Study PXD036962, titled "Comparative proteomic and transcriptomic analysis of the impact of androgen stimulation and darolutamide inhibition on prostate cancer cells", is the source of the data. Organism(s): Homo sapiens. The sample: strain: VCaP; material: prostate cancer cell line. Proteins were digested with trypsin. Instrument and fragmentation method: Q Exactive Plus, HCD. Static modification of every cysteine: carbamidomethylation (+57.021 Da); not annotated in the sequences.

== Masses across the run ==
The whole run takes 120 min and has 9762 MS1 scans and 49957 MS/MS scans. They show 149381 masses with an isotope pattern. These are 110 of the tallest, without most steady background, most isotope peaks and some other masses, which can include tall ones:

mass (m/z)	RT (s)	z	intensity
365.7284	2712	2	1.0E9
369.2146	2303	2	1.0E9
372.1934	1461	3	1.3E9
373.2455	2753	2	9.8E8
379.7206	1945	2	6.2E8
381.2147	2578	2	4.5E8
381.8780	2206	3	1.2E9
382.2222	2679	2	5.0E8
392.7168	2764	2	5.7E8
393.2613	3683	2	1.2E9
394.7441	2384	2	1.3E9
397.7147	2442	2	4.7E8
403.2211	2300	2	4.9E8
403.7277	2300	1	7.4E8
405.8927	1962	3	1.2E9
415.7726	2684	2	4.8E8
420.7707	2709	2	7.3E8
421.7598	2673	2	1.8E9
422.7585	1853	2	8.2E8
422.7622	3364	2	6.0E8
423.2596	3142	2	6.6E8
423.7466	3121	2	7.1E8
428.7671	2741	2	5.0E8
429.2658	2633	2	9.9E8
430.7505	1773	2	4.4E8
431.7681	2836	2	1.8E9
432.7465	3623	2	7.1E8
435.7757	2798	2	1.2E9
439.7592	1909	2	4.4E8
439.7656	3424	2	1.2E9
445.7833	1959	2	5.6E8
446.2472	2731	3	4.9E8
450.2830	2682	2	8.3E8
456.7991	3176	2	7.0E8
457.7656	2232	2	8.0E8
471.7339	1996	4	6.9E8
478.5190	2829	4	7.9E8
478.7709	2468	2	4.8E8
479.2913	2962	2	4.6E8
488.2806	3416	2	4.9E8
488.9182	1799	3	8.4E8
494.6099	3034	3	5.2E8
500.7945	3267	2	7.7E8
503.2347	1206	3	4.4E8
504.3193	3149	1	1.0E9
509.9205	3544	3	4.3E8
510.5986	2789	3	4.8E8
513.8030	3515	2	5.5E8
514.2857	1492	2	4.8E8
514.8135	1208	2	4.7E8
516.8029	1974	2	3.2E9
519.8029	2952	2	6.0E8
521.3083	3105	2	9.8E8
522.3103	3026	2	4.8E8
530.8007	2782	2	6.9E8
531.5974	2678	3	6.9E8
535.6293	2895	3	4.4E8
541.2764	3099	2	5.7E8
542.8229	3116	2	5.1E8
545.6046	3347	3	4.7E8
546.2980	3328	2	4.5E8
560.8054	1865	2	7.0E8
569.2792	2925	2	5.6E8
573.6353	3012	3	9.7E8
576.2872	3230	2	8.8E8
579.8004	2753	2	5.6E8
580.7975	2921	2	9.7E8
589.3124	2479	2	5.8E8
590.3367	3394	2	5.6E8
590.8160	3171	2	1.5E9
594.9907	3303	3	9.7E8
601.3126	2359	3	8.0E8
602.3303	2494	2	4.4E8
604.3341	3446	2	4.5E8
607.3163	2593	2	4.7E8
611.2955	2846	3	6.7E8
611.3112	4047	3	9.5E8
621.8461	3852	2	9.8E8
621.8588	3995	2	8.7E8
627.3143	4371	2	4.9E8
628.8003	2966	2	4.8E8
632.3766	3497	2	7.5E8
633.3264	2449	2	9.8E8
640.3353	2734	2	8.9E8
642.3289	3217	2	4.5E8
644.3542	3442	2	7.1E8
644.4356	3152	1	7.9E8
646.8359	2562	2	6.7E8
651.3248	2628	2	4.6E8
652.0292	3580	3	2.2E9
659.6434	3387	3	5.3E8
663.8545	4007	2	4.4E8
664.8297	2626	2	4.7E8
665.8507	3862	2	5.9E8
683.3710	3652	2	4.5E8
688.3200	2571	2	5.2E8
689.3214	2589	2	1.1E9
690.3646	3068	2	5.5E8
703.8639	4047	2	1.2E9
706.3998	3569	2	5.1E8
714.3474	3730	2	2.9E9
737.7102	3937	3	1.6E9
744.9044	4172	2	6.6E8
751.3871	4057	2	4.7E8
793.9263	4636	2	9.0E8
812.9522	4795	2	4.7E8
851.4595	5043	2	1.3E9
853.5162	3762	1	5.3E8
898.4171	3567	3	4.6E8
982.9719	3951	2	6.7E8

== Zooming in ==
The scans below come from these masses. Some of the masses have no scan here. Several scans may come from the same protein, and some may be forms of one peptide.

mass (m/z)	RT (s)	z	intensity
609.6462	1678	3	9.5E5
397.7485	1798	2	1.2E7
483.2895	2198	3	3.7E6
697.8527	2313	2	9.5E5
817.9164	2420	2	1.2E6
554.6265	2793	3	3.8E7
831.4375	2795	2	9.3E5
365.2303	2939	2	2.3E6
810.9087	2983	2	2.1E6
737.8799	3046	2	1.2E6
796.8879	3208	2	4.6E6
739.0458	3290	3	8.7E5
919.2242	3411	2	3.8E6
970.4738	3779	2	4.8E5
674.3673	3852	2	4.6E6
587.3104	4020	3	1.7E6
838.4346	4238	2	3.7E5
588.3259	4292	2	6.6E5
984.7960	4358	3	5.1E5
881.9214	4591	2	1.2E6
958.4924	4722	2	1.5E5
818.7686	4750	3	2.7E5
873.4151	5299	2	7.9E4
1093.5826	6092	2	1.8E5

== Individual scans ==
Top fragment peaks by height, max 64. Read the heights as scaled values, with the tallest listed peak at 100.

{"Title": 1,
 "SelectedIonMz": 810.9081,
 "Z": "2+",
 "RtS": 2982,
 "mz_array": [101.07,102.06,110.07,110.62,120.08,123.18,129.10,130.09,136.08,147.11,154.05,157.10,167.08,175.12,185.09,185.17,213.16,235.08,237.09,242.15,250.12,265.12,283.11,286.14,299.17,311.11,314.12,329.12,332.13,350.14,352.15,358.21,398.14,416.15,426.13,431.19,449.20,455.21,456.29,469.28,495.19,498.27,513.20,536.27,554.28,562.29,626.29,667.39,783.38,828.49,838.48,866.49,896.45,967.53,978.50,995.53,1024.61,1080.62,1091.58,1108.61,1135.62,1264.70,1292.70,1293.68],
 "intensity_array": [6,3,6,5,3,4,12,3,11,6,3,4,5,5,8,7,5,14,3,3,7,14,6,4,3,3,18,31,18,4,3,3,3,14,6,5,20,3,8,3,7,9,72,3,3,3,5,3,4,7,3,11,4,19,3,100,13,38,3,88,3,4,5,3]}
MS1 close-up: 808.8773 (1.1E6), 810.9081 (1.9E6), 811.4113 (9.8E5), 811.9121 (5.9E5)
Peak identities: y2 +M[Oxidation]Y 329.12, y3 +S 416.15, y4 +P 513.20, y5 +L 626.29, b2 +VL 213.16, b4 +SR 456.29, b6 +PN 667.39, b8 +AQ 866.49, b9 +E 995.53, b9²⁺ 498.27, b10 +L 1108.61, b12 +PS 1292.70, y2-CH4SO 265.12, y2-H2O 311.11, y3-CH4SO 352.15, y3-H2O 398.14, y4-CH4SO 449.20, y4-H2O 495.19, y5-CH4SO 562.29, b9-NH3 978.50, b10-NH3 1091.58, a2 185.17, a8 838.48, a9 967.53, a10 1080.62, a12 1264.70, PS-CO internal 157.10, PS-H2O internal 167.08, PS internal 185.09, SM[Oxidation] internal 235.08, PSM[Oxidation]-H2O internal 314.12, PSM[Oxidation] internal 332.13, Imm-Q 101.07, Imm-E 102.06, Imm-Y 136.08
Likeliest peptide: VLSRPNAQELPSM[Oxidation]Y [0.99]
Source protein: Prohibitin-2 (PHB2, Q99623)

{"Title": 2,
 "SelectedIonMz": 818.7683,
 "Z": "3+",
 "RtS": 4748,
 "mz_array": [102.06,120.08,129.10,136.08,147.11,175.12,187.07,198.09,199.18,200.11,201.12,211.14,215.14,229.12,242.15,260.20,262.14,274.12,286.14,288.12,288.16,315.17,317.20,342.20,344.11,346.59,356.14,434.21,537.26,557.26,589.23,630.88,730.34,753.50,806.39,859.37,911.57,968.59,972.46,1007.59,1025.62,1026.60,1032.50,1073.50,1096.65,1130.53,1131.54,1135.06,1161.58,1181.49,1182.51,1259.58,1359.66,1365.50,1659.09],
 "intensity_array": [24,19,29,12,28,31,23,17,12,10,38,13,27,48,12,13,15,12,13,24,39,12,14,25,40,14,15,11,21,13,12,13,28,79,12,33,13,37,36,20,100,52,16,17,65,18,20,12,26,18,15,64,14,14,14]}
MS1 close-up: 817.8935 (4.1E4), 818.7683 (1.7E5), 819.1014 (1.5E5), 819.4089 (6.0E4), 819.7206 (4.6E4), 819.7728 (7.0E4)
Peak identities: y1 +R 175.12, y3 +AA 317.20, y7 753.50, y9 +GT 911.57, y10 +G 968.59, y11 +G 1025.62, y12 +A 1096.65, b6 730.34, b7 +E 859.37, b8 +L 972.46, b9 +T 1073.50, b9²⁺ 537.26, b10 +G 1130.53, b11 +E 1259.58, y11-H2O 1007.59, b10-NH3²⁺ 557.26, GE internal 187.07, LD-CO internal 201.12, PL internal 211.14, LT internal 215.14, LD internal 229.12, TGE internal 288.12, Imm-E 102.06, b10 M+1 1131.54
Likeliest peptide: SREELDELTGEVAGGGTPLLIAAR [0.99]
Source protein: Protein fem-1 homolog A (FEM1A, Q9BSK4)

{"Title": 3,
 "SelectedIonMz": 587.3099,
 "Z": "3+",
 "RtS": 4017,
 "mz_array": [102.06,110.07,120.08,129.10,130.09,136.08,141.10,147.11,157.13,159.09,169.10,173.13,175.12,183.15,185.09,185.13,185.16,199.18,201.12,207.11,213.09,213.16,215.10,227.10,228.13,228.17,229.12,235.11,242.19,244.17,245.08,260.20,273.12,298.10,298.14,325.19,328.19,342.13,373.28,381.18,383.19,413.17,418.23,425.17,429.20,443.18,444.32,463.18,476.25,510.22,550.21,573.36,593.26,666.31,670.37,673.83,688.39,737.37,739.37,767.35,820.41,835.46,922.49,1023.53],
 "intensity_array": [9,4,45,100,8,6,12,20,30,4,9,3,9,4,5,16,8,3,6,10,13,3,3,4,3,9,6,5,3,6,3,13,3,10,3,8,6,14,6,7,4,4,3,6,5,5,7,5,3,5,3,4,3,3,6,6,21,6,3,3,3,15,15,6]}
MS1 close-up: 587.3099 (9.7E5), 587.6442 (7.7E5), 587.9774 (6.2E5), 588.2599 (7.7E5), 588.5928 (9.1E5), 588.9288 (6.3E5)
Peak identities: y1 +K 147.11, y2 +L 260.20, y3 +L 373.28, y4 +A 444.32, y5 +E 573.36, y6 +S[Formyl] 688.39, y7 +F 835.46, y7²⁺ 418.23, y8 +S 922.49, y9 +T 1023.53, b2 +VK 228.17, y1-H2O 129.10, y1-NH3 130.09, y2-H2O 242.19, y6-H2O 670.37, y12-H2O²⁺ 673.83, PDE internal 342.13, PAPD internal 381.18, APDE internal 413.17, S[Formyl]EAL internal 429.20, PDET internal 443.18, FS[Formyl]EA internal 463.18, PAPDE internal 510.22, Imm-E 102.06, Imm-F 120.08
Likeliest peptide: VKPAPDETSFS[Formyl]EALLK [0.90]
Source protein: Interleukin enhancer-binding factor 2 (ILF2, Q12905)

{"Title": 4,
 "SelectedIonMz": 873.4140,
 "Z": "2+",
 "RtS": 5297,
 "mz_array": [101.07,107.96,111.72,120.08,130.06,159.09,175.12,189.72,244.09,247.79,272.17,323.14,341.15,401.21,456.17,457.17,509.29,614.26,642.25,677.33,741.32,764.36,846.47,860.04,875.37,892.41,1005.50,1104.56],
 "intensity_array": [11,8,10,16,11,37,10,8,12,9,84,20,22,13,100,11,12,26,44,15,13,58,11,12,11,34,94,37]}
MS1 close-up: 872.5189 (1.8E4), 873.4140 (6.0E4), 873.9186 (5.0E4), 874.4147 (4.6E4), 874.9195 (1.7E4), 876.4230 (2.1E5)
Peak identities: y1 +R 175.12, y2 +P 272.17, y3 +E 401.21, y5 +FE 677.33, y6 +S 764.36, y7 +Q 892.41, y8 +L 1005.50, y9 +V 1104.56, b3 +[Gln->pyro-Glu]-QTQ 341.15, b4 +D 456.17, b5 +W 642.25, b6 +V 741.32, b3-H2O 323.14, a5 614.26, QD internal 244.09, Imm-Q 101.07, Imm-F 120.08, Imm-W 159.09
Likeliest peptide: [Gln->pyro-Glu]-QTQDWVLQSFEEPR [0.99]
Source protein: Cingulin (CGN, Q9P2M7)

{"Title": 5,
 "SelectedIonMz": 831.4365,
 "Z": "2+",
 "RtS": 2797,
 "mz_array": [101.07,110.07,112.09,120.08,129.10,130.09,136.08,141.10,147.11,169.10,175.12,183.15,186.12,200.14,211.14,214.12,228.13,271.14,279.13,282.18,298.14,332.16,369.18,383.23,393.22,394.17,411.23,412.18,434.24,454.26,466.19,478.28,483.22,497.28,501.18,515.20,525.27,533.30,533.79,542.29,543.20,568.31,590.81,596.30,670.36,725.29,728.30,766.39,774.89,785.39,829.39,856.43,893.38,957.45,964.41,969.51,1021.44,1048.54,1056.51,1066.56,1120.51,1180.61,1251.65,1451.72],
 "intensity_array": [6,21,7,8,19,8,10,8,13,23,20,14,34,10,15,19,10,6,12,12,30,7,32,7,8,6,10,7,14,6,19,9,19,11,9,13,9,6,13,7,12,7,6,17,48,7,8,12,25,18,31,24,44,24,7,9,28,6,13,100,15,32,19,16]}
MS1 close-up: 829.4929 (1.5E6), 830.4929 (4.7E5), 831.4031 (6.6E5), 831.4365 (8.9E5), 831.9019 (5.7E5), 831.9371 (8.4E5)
Peak identities: y1 +R 175.12, y4 +SAT 434.24, y5 +V 533.30, y6 +H 670.36, y7 +D 785.39, y8 +A 856.43, y9 +L 969.51, y10 +P 1066.56, y10²⁺ 533.79, y11 +N 1180.61, y11²⁺ 590.81, y12 +A 1251.65, y14 +AE 1451.72, y15²⁺ +P 774.89, b2 +IP 211.14, b3 +A 282.18, b4 +E 411.23, b6 +AN 596.30, y10-NH3²⁺ 525.27, b4-H2O 393.22, a2 183.15, a4 383.23, a6 568.31, PA-CO internal 141.10, PA internal 169.10, PAE internal 298.14, PAEA internal 369.18, EANP internal 412.18, PAEAN internal 483.22, Imm-H 110.07, Imm-R-NH3 112.09
Likeliest peptide: IPAEANPLADHVSATR [0.99]
Source protein: E3 ubiquitin-protein ligase MARCHF5 (MARCHF5, Q9NX47)
Probably co-isolated: NVGTGLVGAPACGDVM[Oxidation]K, charge 2, m/z 831.40; its peaks: y1 147.11, b2 214.12, b3 271.14, b6 542.29, y6 725.29, y8 893.38, y10 1021.44, y11 1120.51

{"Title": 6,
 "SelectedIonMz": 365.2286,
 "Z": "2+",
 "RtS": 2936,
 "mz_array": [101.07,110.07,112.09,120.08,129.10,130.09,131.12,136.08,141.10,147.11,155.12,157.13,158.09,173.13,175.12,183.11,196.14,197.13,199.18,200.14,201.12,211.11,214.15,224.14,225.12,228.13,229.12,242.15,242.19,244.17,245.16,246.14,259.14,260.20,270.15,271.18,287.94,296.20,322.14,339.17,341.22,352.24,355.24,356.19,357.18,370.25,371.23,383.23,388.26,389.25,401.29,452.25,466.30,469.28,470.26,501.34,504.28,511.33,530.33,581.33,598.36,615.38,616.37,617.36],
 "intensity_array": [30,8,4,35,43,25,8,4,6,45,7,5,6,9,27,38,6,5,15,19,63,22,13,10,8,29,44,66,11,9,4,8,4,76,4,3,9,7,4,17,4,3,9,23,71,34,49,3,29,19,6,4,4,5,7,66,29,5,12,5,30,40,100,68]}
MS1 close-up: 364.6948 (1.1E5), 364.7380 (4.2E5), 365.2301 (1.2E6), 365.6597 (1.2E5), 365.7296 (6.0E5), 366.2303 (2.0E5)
Peak identities: y1 +K 147.11, y2 +L 260.20, y4 +GA 388.26, y5 +L 501.34, b2 +DL 229.12, b5 +LGA 470.26, y1-H2O 129.10, y1-NH3 130.09, y2-H2O 242.19, y4-H2O 370.25, y4-NH3 371.23, b2-H2O 211.11, b5-H2O 452.25, a2 201.12, LGA internal 242.15, LLGA internal 355.24
Likeliest peptide: DLLGALK [0.65]; or DILGALK [0.30]
The sequence fits with Ile and with Leu.
Source protein: Protein fem-1 homolog A (FEM1A, Q9BSK4) (or a close relative)

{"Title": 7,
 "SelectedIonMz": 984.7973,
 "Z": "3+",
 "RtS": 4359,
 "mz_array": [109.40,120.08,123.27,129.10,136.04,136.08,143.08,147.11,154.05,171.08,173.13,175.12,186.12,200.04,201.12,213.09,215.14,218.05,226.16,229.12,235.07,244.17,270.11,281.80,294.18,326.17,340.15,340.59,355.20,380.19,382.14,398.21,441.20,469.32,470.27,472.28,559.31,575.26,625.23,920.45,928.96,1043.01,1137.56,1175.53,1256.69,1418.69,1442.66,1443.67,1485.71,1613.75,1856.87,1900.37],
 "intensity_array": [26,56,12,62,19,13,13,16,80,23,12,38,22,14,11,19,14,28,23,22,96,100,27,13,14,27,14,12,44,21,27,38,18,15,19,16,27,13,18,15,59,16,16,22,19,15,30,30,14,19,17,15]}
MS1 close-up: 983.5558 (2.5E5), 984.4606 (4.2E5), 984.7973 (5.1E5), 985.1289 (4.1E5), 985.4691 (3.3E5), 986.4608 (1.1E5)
Peak identities: y1 +K 147.11, y2 +P 244.17, y4 +VE 472.28, y5 +S 559.31, y10 1175.53, y16²⁺ 928.96, y18²⁺ +DL 1043.01, b2 +SM[Oxidation] 235.07, b3 +F 382.14, b5 +NE 625.23, y1-H2O 129.10, y2-H2O 226.16, y3-H2O 355.20, y16-NH3²⁺ 920.45, b2-CH4SO 171.08, DLP internal 326.17, Imm-F 120.08
Likeliest peptide: SM[Oxidation]FNEELDLPIDDKLDNQCVSVEPK selected as M+1 [0.90]
Source protein: Histone-lysine N-methyltransferase 2C (KMT2C, Q8NEZ4)

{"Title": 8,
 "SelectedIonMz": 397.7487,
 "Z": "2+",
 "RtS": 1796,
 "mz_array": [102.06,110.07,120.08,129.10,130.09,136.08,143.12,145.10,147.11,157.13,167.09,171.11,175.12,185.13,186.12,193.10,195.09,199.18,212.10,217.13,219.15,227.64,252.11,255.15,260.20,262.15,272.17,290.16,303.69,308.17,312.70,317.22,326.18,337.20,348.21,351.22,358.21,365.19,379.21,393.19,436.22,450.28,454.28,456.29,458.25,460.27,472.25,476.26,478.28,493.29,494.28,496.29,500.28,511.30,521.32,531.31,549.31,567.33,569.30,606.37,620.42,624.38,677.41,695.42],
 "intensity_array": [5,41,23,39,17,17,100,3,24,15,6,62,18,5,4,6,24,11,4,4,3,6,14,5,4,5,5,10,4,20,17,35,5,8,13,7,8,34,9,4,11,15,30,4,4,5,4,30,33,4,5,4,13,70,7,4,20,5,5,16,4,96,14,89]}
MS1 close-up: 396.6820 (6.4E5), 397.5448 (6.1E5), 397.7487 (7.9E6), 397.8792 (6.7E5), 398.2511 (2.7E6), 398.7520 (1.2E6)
Peak identities: y1 +K 147.11, y2 +L 260.20, y3 +G 317.22, y4 +H 454.28, y4²⁺ 227.64, y5 +G 511.30, y6 +L 624.38, y6²⁺ 312.70, y7 +A 695.42, y7²⁺ 348.21, b2 +VA 171.11, b5 +LGH 478.28, y1-H2O 129.10, y1-NH3 130.09, b5-H2O 460.27, a2 143.12, a5 450.28, AL-CO internal 157.13, GH-CO internal 167.09, AL internal 185.13, GH internal 195.09, GHG internal 252.11, LGH internal 308.17, LGHG internal 365.19, ALGH internal 379.21, Imm-H 110.07
Likeliest peptide: VALGHGLK [0.99]
Source protein: FACT complex subunit SSRP1 (SSRP1, Q08945)

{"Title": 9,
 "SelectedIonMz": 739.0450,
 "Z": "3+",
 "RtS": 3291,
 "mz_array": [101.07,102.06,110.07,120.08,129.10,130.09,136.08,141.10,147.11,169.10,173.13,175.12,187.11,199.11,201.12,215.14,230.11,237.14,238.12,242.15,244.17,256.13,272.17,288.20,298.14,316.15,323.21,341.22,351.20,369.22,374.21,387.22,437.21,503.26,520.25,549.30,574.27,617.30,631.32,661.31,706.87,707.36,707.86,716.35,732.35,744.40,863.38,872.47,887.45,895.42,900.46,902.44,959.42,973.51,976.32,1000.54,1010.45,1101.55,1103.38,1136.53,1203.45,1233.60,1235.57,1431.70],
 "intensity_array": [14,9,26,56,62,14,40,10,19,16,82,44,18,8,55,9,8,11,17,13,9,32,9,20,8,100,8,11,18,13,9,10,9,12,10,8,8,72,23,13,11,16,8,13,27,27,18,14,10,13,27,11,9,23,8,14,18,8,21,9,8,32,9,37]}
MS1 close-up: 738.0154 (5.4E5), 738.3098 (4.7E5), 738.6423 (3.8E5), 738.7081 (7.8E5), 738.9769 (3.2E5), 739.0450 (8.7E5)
Peak identities: y1 +R 175.12, y2 +L 288.20, y7 902.44, y8²⁺ +H 520.25, y10 +PP 1233.60, y10²⁺ 617.30, y12 +PT 1431.70, y12²⁺ 716.35, y16²⁺ 900.46, b2 +TV 201.12, b3 +D 316.15, b3-H2O 298.14, a2 173.13, PA-CO internal 141.10, PA internal 169.10, PT internal 199.11, PAS-H2O internal 238.12, PAS internal 256.13, PASL internal 369.22, Imm-Q 101.07, Imm-E 102.06, Imm-H 110.07
Likeliest peptide: TVDVPASLPTPPHNNQEELR selected as M+1 [0.99]
Source protein: Histone-lysine N-methyltransferase 2C (KMT2C, Q8NEZ4)

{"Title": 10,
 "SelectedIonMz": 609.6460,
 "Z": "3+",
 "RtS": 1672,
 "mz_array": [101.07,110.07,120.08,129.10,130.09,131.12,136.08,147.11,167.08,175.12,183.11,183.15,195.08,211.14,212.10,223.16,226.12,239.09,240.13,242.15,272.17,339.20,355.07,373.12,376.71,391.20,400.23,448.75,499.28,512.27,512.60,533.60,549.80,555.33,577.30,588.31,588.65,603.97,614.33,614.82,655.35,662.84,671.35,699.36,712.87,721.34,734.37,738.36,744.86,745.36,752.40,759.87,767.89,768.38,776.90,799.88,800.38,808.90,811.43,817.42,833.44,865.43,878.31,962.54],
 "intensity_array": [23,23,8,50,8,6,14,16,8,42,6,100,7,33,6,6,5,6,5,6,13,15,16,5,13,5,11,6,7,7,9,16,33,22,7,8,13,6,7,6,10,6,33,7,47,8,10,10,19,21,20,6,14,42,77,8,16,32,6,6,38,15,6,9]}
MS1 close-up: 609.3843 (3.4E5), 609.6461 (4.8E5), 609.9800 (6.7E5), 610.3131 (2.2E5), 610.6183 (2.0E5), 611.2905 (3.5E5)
Peak identities: y1 +R 175.12, y5 555.33, y8²⁺ +ANR 448.75, y9²⁺ +T 499.28, y10²⁺ +T 549.80, y11²⁺ +E 614.33, y12²⁺ +N 671.35, y13²⁺ +M[Oxidation] 744.86, y14²⁺ +Q 808.90, b2 +PL 211.14, b3 +Q 339.20, y12-NH3²⁺ 662.84, y13-CH4SO²⁺ 712.87, y14-CH4SO²⁺ 776.90, y14-H2O²⁺ 799.88, y14-NH3²⁺ 800.38, a2 183.15, parent-CH4SO³⁺ 588.31, parent-NH3³⁺ 603.97, Imm-Q 101.07, parent-CH4SO³⁺ M+1 588.65, y13²⁺ M+1 745.36
Likeliest peptide: PLQM[Oxidation]NETTANRPSPVR [0.99]
Source protein: Histone-lysine N-methyltransferase 2C (KMT2C, Q8NEZ4)

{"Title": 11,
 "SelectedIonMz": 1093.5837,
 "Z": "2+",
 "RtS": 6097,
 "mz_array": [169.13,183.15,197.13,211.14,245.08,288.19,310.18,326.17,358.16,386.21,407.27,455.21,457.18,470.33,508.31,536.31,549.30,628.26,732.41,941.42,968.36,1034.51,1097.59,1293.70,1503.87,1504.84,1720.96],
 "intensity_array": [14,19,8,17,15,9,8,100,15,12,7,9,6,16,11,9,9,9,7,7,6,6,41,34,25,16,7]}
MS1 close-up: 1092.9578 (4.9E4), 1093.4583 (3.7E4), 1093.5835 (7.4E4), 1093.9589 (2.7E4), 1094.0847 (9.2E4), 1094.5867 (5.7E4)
Peak identities: y4 470.33, y10 1097.59, y10²⁺ 549.30, y12 +PV 1293.70, y14 +PL 1503.87, b2 +[Formyl]-SE 245.08, b3 +L 358.16, b4 +P 455.21, PLD internal 326.17, PLPV internal 407.27, PLDPL internal 536.31, PTEEGN internal 628.26
Likeliest peptide: [Formyl]-SELPLDPLPVPTEEGNPLLK [0.35]; or S[Formyl]ELPLDPLPVPTEEGNPLLK [0.05]; or none of these [0.60]
The site of the modification is ambiguous.
Source protein: Neutral amino acid transporter B(0) (SLC1A5, Q15758), if the peptide is right

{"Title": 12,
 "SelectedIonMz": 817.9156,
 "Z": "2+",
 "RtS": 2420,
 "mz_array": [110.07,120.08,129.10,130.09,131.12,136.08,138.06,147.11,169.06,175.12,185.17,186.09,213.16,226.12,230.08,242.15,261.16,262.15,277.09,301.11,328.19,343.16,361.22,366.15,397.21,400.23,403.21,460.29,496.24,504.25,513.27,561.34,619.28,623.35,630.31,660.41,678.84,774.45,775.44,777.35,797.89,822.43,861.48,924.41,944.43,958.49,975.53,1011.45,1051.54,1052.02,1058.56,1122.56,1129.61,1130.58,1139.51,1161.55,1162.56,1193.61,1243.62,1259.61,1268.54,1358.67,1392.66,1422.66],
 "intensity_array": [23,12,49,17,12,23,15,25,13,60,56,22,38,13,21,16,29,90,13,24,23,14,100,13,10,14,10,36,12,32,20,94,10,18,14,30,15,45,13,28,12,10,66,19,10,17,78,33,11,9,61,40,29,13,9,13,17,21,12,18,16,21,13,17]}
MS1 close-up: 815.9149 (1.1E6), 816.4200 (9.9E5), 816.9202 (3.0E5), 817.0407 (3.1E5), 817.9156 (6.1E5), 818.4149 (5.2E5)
Peak identities: y1 +R 175.12, y2 +S 262.15, y3 +V 361.22, y4 +V 460.29, y5 +T 561.34, y6 +V 660.41, y7 +N 774.45, y8 +S 861.48, y9 +N 975.53, y10 +M[Oxidation] 1122.56, y13 +DNA 1422.66, b2 +VL 213.16, b3 +D 328.19, b5 +NA 513.27, y9-NH3 958.49, y10-CH4SO 1058.56, y13-CH4SO 1358.67, b5-NH3 496.24, a2 185.17, NA internal 186.09, DN internal 230.08, DNA internal 301.11, LDN internal 343.16
Likeliest peptide: VLDNAM[Oxidation]NSNVTVVSR [0.99]
Source protein: Histone-lysine N-methyltransferase 2C (KMT2C, Q8NEZ4)

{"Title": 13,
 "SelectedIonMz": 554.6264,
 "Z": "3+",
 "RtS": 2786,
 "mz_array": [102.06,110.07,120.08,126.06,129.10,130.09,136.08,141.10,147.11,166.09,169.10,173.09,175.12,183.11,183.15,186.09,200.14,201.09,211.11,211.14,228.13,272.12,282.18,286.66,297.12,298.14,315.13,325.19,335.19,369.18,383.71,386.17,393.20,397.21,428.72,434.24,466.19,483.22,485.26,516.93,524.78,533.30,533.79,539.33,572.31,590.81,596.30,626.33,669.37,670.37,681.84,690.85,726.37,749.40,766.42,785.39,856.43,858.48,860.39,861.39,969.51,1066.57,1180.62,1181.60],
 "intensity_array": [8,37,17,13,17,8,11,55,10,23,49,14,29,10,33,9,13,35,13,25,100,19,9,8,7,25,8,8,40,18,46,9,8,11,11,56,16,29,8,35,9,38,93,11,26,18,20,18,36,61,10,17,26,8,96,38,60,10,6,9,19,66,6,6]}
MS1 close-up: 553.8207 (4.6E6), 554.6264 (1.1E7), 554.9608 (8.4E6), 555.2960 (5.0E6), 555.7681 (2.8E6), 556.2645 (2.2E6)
The same neutral mass as scan 5, in a different charge state and at about the same time. Recurring here: that scan's y5, y6, y7, y8, y9, y10, y10²⁺ and y11²⁺.
Peak identities: y1 +R 175.12, y4 +SAT 434.24, y5 +V 533.30, y6 +H 670.37, y7 +D 785.39, y7²⁺ 393.20, y8 +A 856.43, y8²⁺ 428.72, y9 +L 969.51, y9²⁺ 485.26, y10 +P 1066.57, y10²⁺ 533.79, y11²⁺ +N 590.81, y12²⁺ +A 626.33, y13²⁺ +E 690.85, y14²⁺ +A 726.37, y15³⁺ +P 516.93, b2 +IP 211.14, b3 +A 282.18, b6 +EAN 596.30, y10-H2O²⁺ 524.78, y13-H2O²⁺ 681.84, a2 183.15, PA-CO internal 141.10, PA internal 169.10, AT internal 173.09, AN internal 186.09, AE internal 201.09, AEA internal 272.12, EAN-H2O internal 297.12, PAE internal 298.14, EAN internal 315.13, NPL internal 325.19, PAEA internal 369.18, AEAN internal 386.17, PLAD internal 397.21, PAEAN internal 483.22, Imm-E 102.06, Imm-H 110.07
Likeliest peptide: IPAEANPLADHVSATR [0.99]
Source protein: E3 ubiquitin-protein ligase MARCHF5 (MARCHF5, Q9NX47)

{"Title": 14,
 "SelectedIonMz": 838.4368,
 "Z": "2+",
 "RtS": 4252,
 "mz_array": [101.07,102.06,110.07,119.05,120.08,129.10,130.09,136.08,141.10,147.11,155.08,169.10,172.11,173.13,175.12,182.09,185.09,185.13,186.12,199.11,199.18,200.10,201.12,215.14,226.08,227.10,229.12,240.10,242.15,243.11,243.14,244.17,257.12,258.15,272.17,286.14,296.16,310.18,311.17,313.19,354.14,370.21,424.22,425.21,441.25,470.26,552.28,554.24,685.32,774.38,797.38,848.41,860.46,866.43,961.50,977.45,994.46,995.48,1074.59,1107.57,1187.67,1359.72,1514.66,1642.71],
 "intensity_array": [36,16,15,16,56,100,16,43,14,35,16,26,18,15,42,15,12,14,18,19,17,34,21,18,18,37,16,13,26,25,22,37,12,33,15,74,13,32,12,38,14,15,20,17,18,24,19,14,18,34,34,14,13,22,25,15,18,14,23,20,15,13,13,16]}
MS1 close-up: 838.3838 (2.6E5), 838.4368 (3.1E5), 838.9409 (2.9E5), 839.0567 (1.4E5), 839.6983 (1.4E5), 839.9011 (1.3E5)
Peak identities: y1 +K 147.11, y2 +Y 310.18, y3 +D 425.21, y4 +E 554.24, y7 +AQL 866.43, y9 +LQ 1107.57, b2 +QA 200.10, b3 +L 313.19, b4 +Q 441.25, y1-H2O 129.10, y1-NH3 130.09, y7-H2O 848.41, y8-NH3 977.45, b2-H2O 182.09, b3-NH3 296.16, b4-NH3 424.22, b5-NH3 552.28, a1 101.07, a2 172.11, LQQ internal 370.21, Imm-E 102.06, Imm-Y 136.08
Likeliest peptide: QALQQLQAQLEDYK [0.99]
Source protein: Cingulin (CGN, Q9P2M7)

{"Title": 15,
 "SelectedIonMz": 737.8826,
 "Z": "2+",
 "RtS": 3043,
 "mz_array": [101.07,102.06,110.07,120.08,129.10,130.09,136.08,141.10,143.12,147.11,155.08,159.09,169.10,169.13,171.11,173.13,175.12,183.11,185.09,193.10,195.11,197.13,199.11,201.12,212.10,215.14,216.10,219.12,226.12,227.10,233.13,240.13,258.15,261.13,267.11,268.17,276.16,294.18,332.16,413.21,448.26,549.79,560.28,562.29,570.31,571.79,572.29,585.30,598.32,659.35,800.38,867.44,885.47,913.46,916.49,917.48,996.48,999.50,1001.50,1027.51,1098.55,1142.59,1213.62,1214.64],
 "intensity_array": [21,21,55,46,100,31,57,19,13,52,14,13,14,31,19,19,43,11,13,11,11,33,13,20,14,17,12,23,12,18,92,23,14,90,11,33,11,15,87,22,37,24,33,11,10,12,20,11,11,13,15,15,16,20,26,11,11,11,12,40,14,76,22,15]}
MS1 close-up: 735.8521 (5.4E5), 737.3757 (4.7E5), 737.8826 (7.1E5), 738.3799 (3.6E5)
Peak identities: y1 +K 147.11, y2 +F 294.18, y4 +PG 448.26, y5 +N 562.29, b7 800.38, b8 +I 913.46, b9 +N 1027.51, y1-H2O 129.10, y1-NH3 130.09, a8 885.47, Imm-E 102.06, Imm-F 120.08
Likeliest peptide: RCPGESLINPGFK [0.85]; or M[Oxidation]IAPEGSLVFHEK selected as M+1 [0.05]
The fragments do not clearly separate these candidates.
Source protein: Protein PAXX (PAXX, Q9BUH6)

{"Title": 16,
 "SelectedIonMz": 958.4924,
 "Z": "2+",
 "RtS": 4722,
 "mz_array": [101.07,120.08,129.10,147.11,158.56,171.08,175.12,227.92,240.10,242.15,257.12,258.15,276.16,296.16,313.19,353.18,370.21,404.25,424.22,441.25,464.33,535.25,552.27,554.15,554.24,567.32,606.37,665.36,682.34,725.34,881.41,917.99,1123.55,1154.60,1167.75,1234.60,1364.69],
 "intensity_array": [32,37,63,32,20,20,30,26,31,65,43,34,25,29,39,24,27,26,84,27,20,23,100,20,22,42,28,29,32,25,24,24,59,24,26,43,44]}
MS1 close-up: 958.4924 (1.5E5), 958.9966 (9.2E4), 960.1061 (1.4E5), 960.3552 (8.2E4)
Peak identities: y1 +K 147.11, y2 +E 276.16, y3 +K 404.25, y4 +Y 567.32, y5 +D 682.34, y9 1123.55, y11 +LQ 1364.69, b3 +[Gln->pyro-Glu]-QAL 296.16, b4 +Q 424.22, b5 +Q 552.27, b6 +L 665.36, y1-H2O 129.10, y2-H2O 258.15, y10-NH3 1234.60, b5-NH3 535.25, LQ internal 242.15, QQ internal 257.12, ALQ internal 313.19, LQQ internal 370.21, ALQQ internal 441.25, Imm-Q 101.07
Likeliest peptide: [Gln->pyro-Glu]-QALQQLQAQLEDYKEK [0.99]
Source protein: Cingulin (CGN, Q9P2M7)

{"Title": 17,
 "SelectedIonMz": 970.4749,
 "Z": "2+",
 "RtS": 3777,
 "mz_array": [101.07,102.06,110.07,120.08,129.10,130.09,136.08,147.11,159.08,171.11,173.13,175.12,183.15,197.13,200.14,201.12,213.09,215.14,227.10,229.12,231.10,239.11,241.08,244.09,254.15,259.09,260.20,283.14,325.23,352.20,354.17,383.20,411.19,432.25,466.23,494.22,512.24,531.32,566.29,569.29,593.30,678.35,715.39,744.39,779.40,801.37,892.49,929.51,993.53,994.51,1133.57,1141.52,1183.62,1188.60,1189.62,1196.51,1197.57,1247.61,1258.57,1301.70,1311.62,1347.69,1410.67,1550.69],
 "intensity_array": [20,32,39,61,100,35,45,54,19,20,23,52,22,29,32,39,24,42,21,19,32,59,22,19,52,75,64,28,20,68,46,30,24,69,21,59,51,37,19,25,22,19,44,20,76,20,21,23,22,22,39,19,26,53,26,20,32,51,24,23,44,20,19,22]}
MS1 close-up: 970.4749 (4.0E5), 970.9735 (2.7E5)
Peak identities: y1 +K 147.11, y2 +L 260.20, y4 +GD 432.25, y5 +V 531.32, y6 +M[Oxidation] 678.35, y7 +T 779.40, y8 +I 892.49, y9 +T 993.53, y11 +GM[Oxidation] 1197.57, y12 +N 1311.62, y13 +V 1410.67, b2 +EE 259.09, y1-H2O 129.10, y1-NH3 130.09, y7-CH4SO 715.39, b2-H2O 241.08, b3-H2O 354.17, b4-H2O 411.19, b5-H2O 512.24, a1 102.06, a2 231.10
Likeliest peptide: EELGTVNGM[Oxidation]TITM[Oxidation]VGDLK [0.99]
Source protein: Multifunctional protein CAD (CAD, P27708)

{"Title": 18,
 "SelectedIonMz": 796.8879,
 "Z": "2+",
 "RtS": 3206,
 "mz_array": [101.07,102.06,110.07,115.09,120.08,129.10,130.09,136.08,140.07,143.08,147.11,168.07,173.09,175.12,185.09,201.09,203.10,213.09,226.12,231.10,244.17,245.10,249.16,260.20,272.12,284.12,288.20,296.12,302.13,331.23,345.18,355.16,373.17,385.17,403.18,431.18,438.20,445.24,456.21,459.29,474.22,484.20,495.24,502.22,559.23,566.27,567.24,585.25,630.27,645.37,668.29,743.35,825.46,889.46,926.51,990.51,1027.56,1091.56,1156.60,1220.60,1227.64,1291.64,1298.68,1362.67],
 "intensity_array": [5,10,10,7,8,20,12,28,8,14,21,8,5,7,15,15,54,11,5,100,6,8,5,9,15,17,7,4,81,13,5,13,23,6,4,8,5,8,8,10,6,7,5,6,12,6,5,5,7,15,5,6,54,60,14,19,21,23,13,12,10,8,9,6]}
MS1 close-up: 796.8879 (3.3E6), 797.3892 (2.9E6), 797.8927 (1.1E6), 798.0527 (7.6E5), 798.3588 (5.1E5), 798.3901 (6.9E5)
Peak identities: y1 +K 147.11, y2 +L 260.20, y3 +A 331.23, y4 +Q 459.29, y5 +W 645.37, y7 +PM[Oxidation] 889.46, y7²⁺ 445.24, y8 +T 990.51, y9 +T 1091.56, y10 +E 1220.60, y11 +A 1291.64, y12 +A 1362.67, b2 +TE 231.10, b3 +A 302.13, b4 +A 373.17, b5 +E 502.22, y1-H2O 129.10, y1-NH3 130.09, y7-CH4SO 825.46, y8-CH4SO 926.51, y9-CH4SO 1027.56, y10-CH4SO 1156.60, y11-CH4SO 1227.64, y12-CH4SO 1298.68, b2-H2O 213.09, b3-H2O 284.12, b4-H2O 355.16, b5-H2O 484.20, b6-H2O 585.25, a2 203.10, a4 345.18, a5 474.22, AA-CO internal 115.09, AA internal 143.08, EA-CO internal 173.09, EA internal 201.09, PM[Oxidation] internal 245.10, EAA internal 272.12, AETT internal 403.18, PM[Oxidation]W internal 431.18, PM[Oxidation]WQ internal 559.23, PM[Oxidation]WQA internal 630.27, PM[Oxidation]WQAL internal 743.35, Imm-Q 101.07, Imm-E 102.06
Likeliest peptide: TEAAETTPM[Oxidation]WQALK [0.99]
Source protein: Adenosine 3'-phospho 5'-phosphosulfate transporter 1 (SLC35B2, Q8TB61)

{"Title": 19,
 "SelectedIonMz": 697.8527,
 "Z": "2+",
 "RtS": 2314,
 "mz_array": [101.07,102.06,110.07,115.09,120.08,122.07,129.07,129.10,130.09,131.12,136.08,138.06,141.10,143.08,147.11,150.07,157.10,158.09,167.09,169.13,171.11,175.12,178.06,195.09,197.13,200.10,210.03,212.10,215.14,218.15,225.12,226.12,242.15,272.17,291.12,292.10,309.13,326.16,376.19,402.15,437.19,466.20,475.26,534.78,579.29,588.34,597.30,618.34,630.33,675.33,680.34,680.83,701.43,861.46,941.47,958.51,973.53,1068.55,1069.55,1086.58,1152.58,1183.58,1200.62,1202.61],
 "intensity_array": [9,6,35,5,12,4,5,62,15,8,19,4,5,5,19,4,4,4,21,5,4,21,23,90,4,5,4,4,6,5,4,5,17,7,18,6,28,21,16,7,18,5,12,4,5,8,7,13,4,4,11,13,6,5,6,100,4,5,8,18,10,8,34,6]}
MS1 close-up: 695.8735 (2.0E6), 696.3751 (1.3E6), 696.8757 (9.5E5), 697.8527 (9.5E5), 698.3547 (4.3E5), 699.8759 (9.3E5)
Peak identities: y1 +R 175.12, y4 +GSG 376.19, y5 +V 475.26, y6 +L 588.34, y7 +L 701.43, y8 +C 861.46, y9 +P 958.51, y10 +Q 1086.58, y11 +N 1200.62, b2 +GH 195.09, b3 +N 309.13, b4 +Q 437.19, y1-NH3 158.09, y10-H2O 1068.55, y10-NH3 1069.55, y10-H2O²⁺ 534.78, y11-NH3 1183.58, b3-H2O 291.12, b3-NH3 292.10, a2 167.09, VG-CO internal 129.10, VG internal 157.10, QP internal 226.12, Imm-Q 101.07, Imm-H 110.07
Likeliest peptide: GHNQPCLLVGSGR [0.99]
Source protein: Multifunctional protein CAD (CAD, P27708)

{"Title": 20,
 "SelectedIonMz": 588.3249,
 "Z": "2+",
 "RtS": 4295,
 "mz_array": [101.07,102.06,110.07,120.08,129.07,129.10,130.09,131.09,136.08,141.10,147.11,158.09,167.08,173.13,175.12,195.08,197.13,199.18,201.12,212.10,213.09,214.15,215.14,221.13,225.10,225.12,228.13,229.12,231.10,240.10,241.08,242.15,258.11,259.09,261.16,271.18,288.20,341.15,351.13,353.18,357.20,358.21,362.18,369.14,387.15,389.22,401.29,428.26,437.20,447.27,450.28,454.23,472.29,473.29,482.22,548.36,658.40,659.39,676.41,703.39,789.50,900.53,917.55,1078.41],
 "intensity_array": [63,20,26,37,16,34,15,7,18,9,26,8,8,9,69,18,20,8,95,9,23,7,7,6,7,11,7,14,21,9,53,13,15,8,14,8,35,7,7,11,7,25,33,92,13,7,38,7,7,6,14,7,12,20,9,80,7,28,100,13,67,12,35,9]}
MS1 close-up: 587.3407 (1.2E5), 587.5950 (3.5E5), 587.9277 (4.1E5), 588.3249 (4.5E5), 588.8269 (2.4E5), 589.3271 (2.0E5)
Peak identities: y1 +R 175.12, y2 +I 288.20, y3 +L 401.29, y4 +F 548.36, y5 +Q 676.41, y6 +L 789.50, y7 +Q 917.55, b2 +EE 259.09, b3 +Q 387.15, y1-NH3 158.09, y2-NH3 271.18, y5-NH3 659.39, y7-NH3 900.53, b2-H2O 241.08, b3-H2O 369.14, b4-H2O 482.22, a1 102.06, a2 231.10, QL-CO internal 214.15, EQ-H2O internal 240.10, QL internal 242.15, EQ internal 258.11, LQF internal 389.22, Imm-Q 101.07, Imm-F 120.08
Likeliest peptide: EEQLQFLIR [0.99]
Source protein: Phosphatidate cytidylyltransferase 1 (CDS1, Q92903)

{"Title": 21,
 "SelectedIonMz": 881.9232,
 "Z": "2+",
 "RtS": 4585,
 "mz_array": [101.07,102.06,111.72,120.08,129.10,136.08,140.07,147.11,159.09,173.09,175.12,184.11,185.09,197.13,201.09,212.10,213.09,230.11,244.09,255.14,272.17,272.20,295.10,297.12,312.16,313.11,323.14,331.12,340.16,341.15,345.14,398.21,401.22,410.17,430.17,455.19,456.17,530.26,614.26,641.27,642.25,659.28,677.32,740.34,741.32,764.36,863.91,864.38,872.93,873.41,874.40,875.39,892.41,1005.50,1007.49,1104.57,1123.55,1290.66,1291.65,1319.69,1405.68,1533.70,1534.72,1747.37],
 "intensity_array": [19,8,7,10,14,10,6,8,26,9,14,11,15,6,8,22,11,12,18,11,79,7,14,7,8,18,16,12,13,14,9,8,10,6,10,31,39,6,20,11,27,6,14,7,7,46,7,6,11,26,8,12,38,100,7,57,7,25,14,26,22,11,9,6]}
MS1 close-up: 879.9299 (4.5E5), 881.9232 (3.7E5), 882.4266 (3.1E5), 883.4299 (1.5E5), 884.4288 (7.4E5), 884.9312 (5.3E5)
Against scan 4, this peptide measures about 17.02 Da heavier. Shared peaks include scan 4's y1, y2, y3, y5, y6, y7, y8 and y9. Shifted by that mass: scan 4's b5 to 659.28.
Peak identities: y1 +R 175.12, y2 +P 272.17, y3 +E 401.22, y4 +E 530.26, y5 +F 677.32, y6 +S 764.36, y7 +Q 892.41, y8 +L 1005.50, y9 +V 1104.57, y10 +W 1290.66, y11 +D 1405.68, b2 +QT 230.11, b5 +QDW 659.28, y2-NH3 255.14, y7-H2O 874.40, y7-NH3 875.39, b2-H2O 212.10, b2-NH3 213.09, b3-H2O 340.16, b3-NH3 341.15, b4-H2O 455.19, b4-NH3 456.17, b5-H2O 641.27, b5-NH3 642.25, b6-H2O 740.34, b6-NH3 741.32, a1 101.07, parent-H2O²⁺ 872.93, parent-NH3²⁺ 873.41, QD internal 244.09, TQD internal 345.14, QDW internal 430.17, Imm-E 102.06, Imm-F 120.08, Imm-W 159.09
Likeliest peptide: QTQDWVLQSFEEPR [0.99]
Source protein: Cingulin (CGN, Q9P2M7)

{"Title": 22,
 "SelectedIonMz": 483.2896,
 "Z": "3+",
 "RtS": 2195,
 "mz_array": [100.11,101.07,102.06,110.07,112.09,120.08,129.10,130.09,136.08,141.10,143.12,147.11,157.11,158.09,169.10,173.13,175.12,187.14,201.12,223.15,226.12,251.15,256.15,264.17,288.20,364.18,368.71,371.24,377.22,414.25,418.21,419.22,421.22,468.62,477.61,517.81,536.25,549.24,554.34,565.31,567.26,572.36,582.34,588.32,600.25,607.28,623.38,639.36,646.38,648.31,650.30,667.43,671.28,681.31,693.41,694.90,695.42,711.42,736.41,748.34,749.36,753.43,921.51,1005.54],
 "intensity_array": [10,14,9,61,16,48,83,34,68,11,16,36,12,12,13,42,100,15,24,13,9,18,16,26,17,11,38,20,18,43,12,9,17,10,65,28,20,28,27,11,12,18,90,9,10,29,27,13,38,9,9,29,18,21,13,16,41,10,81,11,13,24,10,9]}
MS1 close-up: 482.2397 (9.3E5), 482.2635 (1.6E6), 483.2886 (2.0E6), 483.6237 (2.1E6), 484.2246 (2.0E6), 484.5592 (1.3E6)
Peak identities: y1 +R 175.12, y3 +PV 371.24, y4²⁺ +R 264.17, y6 +PE 753.43, y6²⁺ 377.22, y9²⁺ +PAL 517.81, y12²⁺ +GTV 646.38, b3²⁺ +RGT 158.09, b4 +V 414.25, b5²⁺ +P 256.15, b6 +A 582.34, b7 +L 695.42, b9 +PE 921.51, y1-H2O 157.11, y5-NH3 639.36, y6-NH3 736.41, y6-NH3²⁺ 368.71, b6-NH3 565.31, a6 554.34, a7 667.43, parent-NH3³⁺ 477.61, PA-CO internal 141.10, PA internal 169.10, TV-CO internal 173.13, TV internal 201.12, Imm-E 102.06, Imm-R-NH3 112.09
Likeliest peptide: RGTVPALPERPVR [0.99]
Source protein: Calmodulin-regulated spectrin-associated protein 3 (CAMSAP3, Q9P1Y5)

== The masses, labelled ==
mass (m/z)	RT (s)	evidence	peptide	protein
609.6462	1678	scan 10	PLQM[Oxidation]NETTANRPSPVR	KMT2C
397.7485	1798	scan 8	VALGHGLK	SSRP1
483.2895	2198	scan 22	RGTVPALPERPVR	CAMSAP3
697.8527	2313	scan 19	GHNQPCLLVGSGR	CAD
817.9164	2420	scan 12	VLDNAM[Oxidation]NSNVTVVSR	KMT2C
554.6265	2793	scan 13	IPAEANPLADHVSATR	MARCHF5
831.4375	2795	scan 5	IPAEANPLADHVSATR	MARCHF5
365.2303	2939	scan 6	DLLGALK (I or L uncertain)	FEM1A (or a close relative)
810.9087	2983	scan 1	VLSRPNAQELPSM[Oxidation]Y	PHB2
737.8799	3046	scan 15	RCPGESLINPGFK	PAXX
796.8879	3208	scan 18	TEAAETTPM[Oxidation]WQALK	SLC35B2
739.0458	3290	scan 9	TVDVPASLPTPPHNNQEELR selected as M+1	KMT2C
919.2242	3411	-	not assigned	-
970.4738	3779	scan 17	EELGTVNGM[Oxidation]TITM[Oxidation]VGDLK	CAD
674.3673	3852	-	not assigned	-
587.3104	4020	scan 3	VKPAPDETSFS[Formyl]EALLK	ILF2
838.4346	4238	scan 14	QALQQLQAQLEDYK	CGN
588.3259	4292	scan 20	EEQLQFLIR	CDS1
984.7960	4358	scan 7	SM[Oxidation]FNEELDLPIDDKLDNQCVSVEPK selected as M+1	KMT2C
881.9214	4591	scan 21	QTQDWVLQSFEEPR	CGN
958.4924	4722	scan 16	[Gln->pyro-Glu]-QALQQLQAQLEDYKEK	CGN
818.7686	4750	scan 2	SREELDELTGEVAGGGTPLLIAAR	FEM1A
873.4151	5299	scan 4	[Gln->pyro-Glu]-QTQDWVLQSFEEPR	CGN
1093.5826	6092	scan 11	[Formyl]-SELPLDPLPVPTEEGNPLLK (only a guess)	SLC1A5, if the peptide is right

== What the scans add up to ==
- Scans 2 and 6: 2 peptides of Protein fem-1 homolog A (FEM1A, Q9BSK4). These scans cover residues 27-50 and 314-320 of its 669 residues. 1 of the peptides could also come from a close relative.
- Scans 4, 14, 16 and 21: 3 peptides of Cingulin (CGN, Q9P2M7). These scans cover residues 268-281 and 867-882 of its 1203 residues.
- Scans 7, 9, 10 and 12: 4 peptides of Histone-lysine N-methyltransferase 2C (KMT2C, Q8NEZ4). These scans cover residues 1935-1950, 2771-2795, 2964-2978 and 3968-3987 of its 4911 residues.
- Scans 17 and 19: 2 peptides of Multifunctional protein CAD (CAD, P27708). These scans cover residues 275-287 and 2065-2082 of its 2225 residues.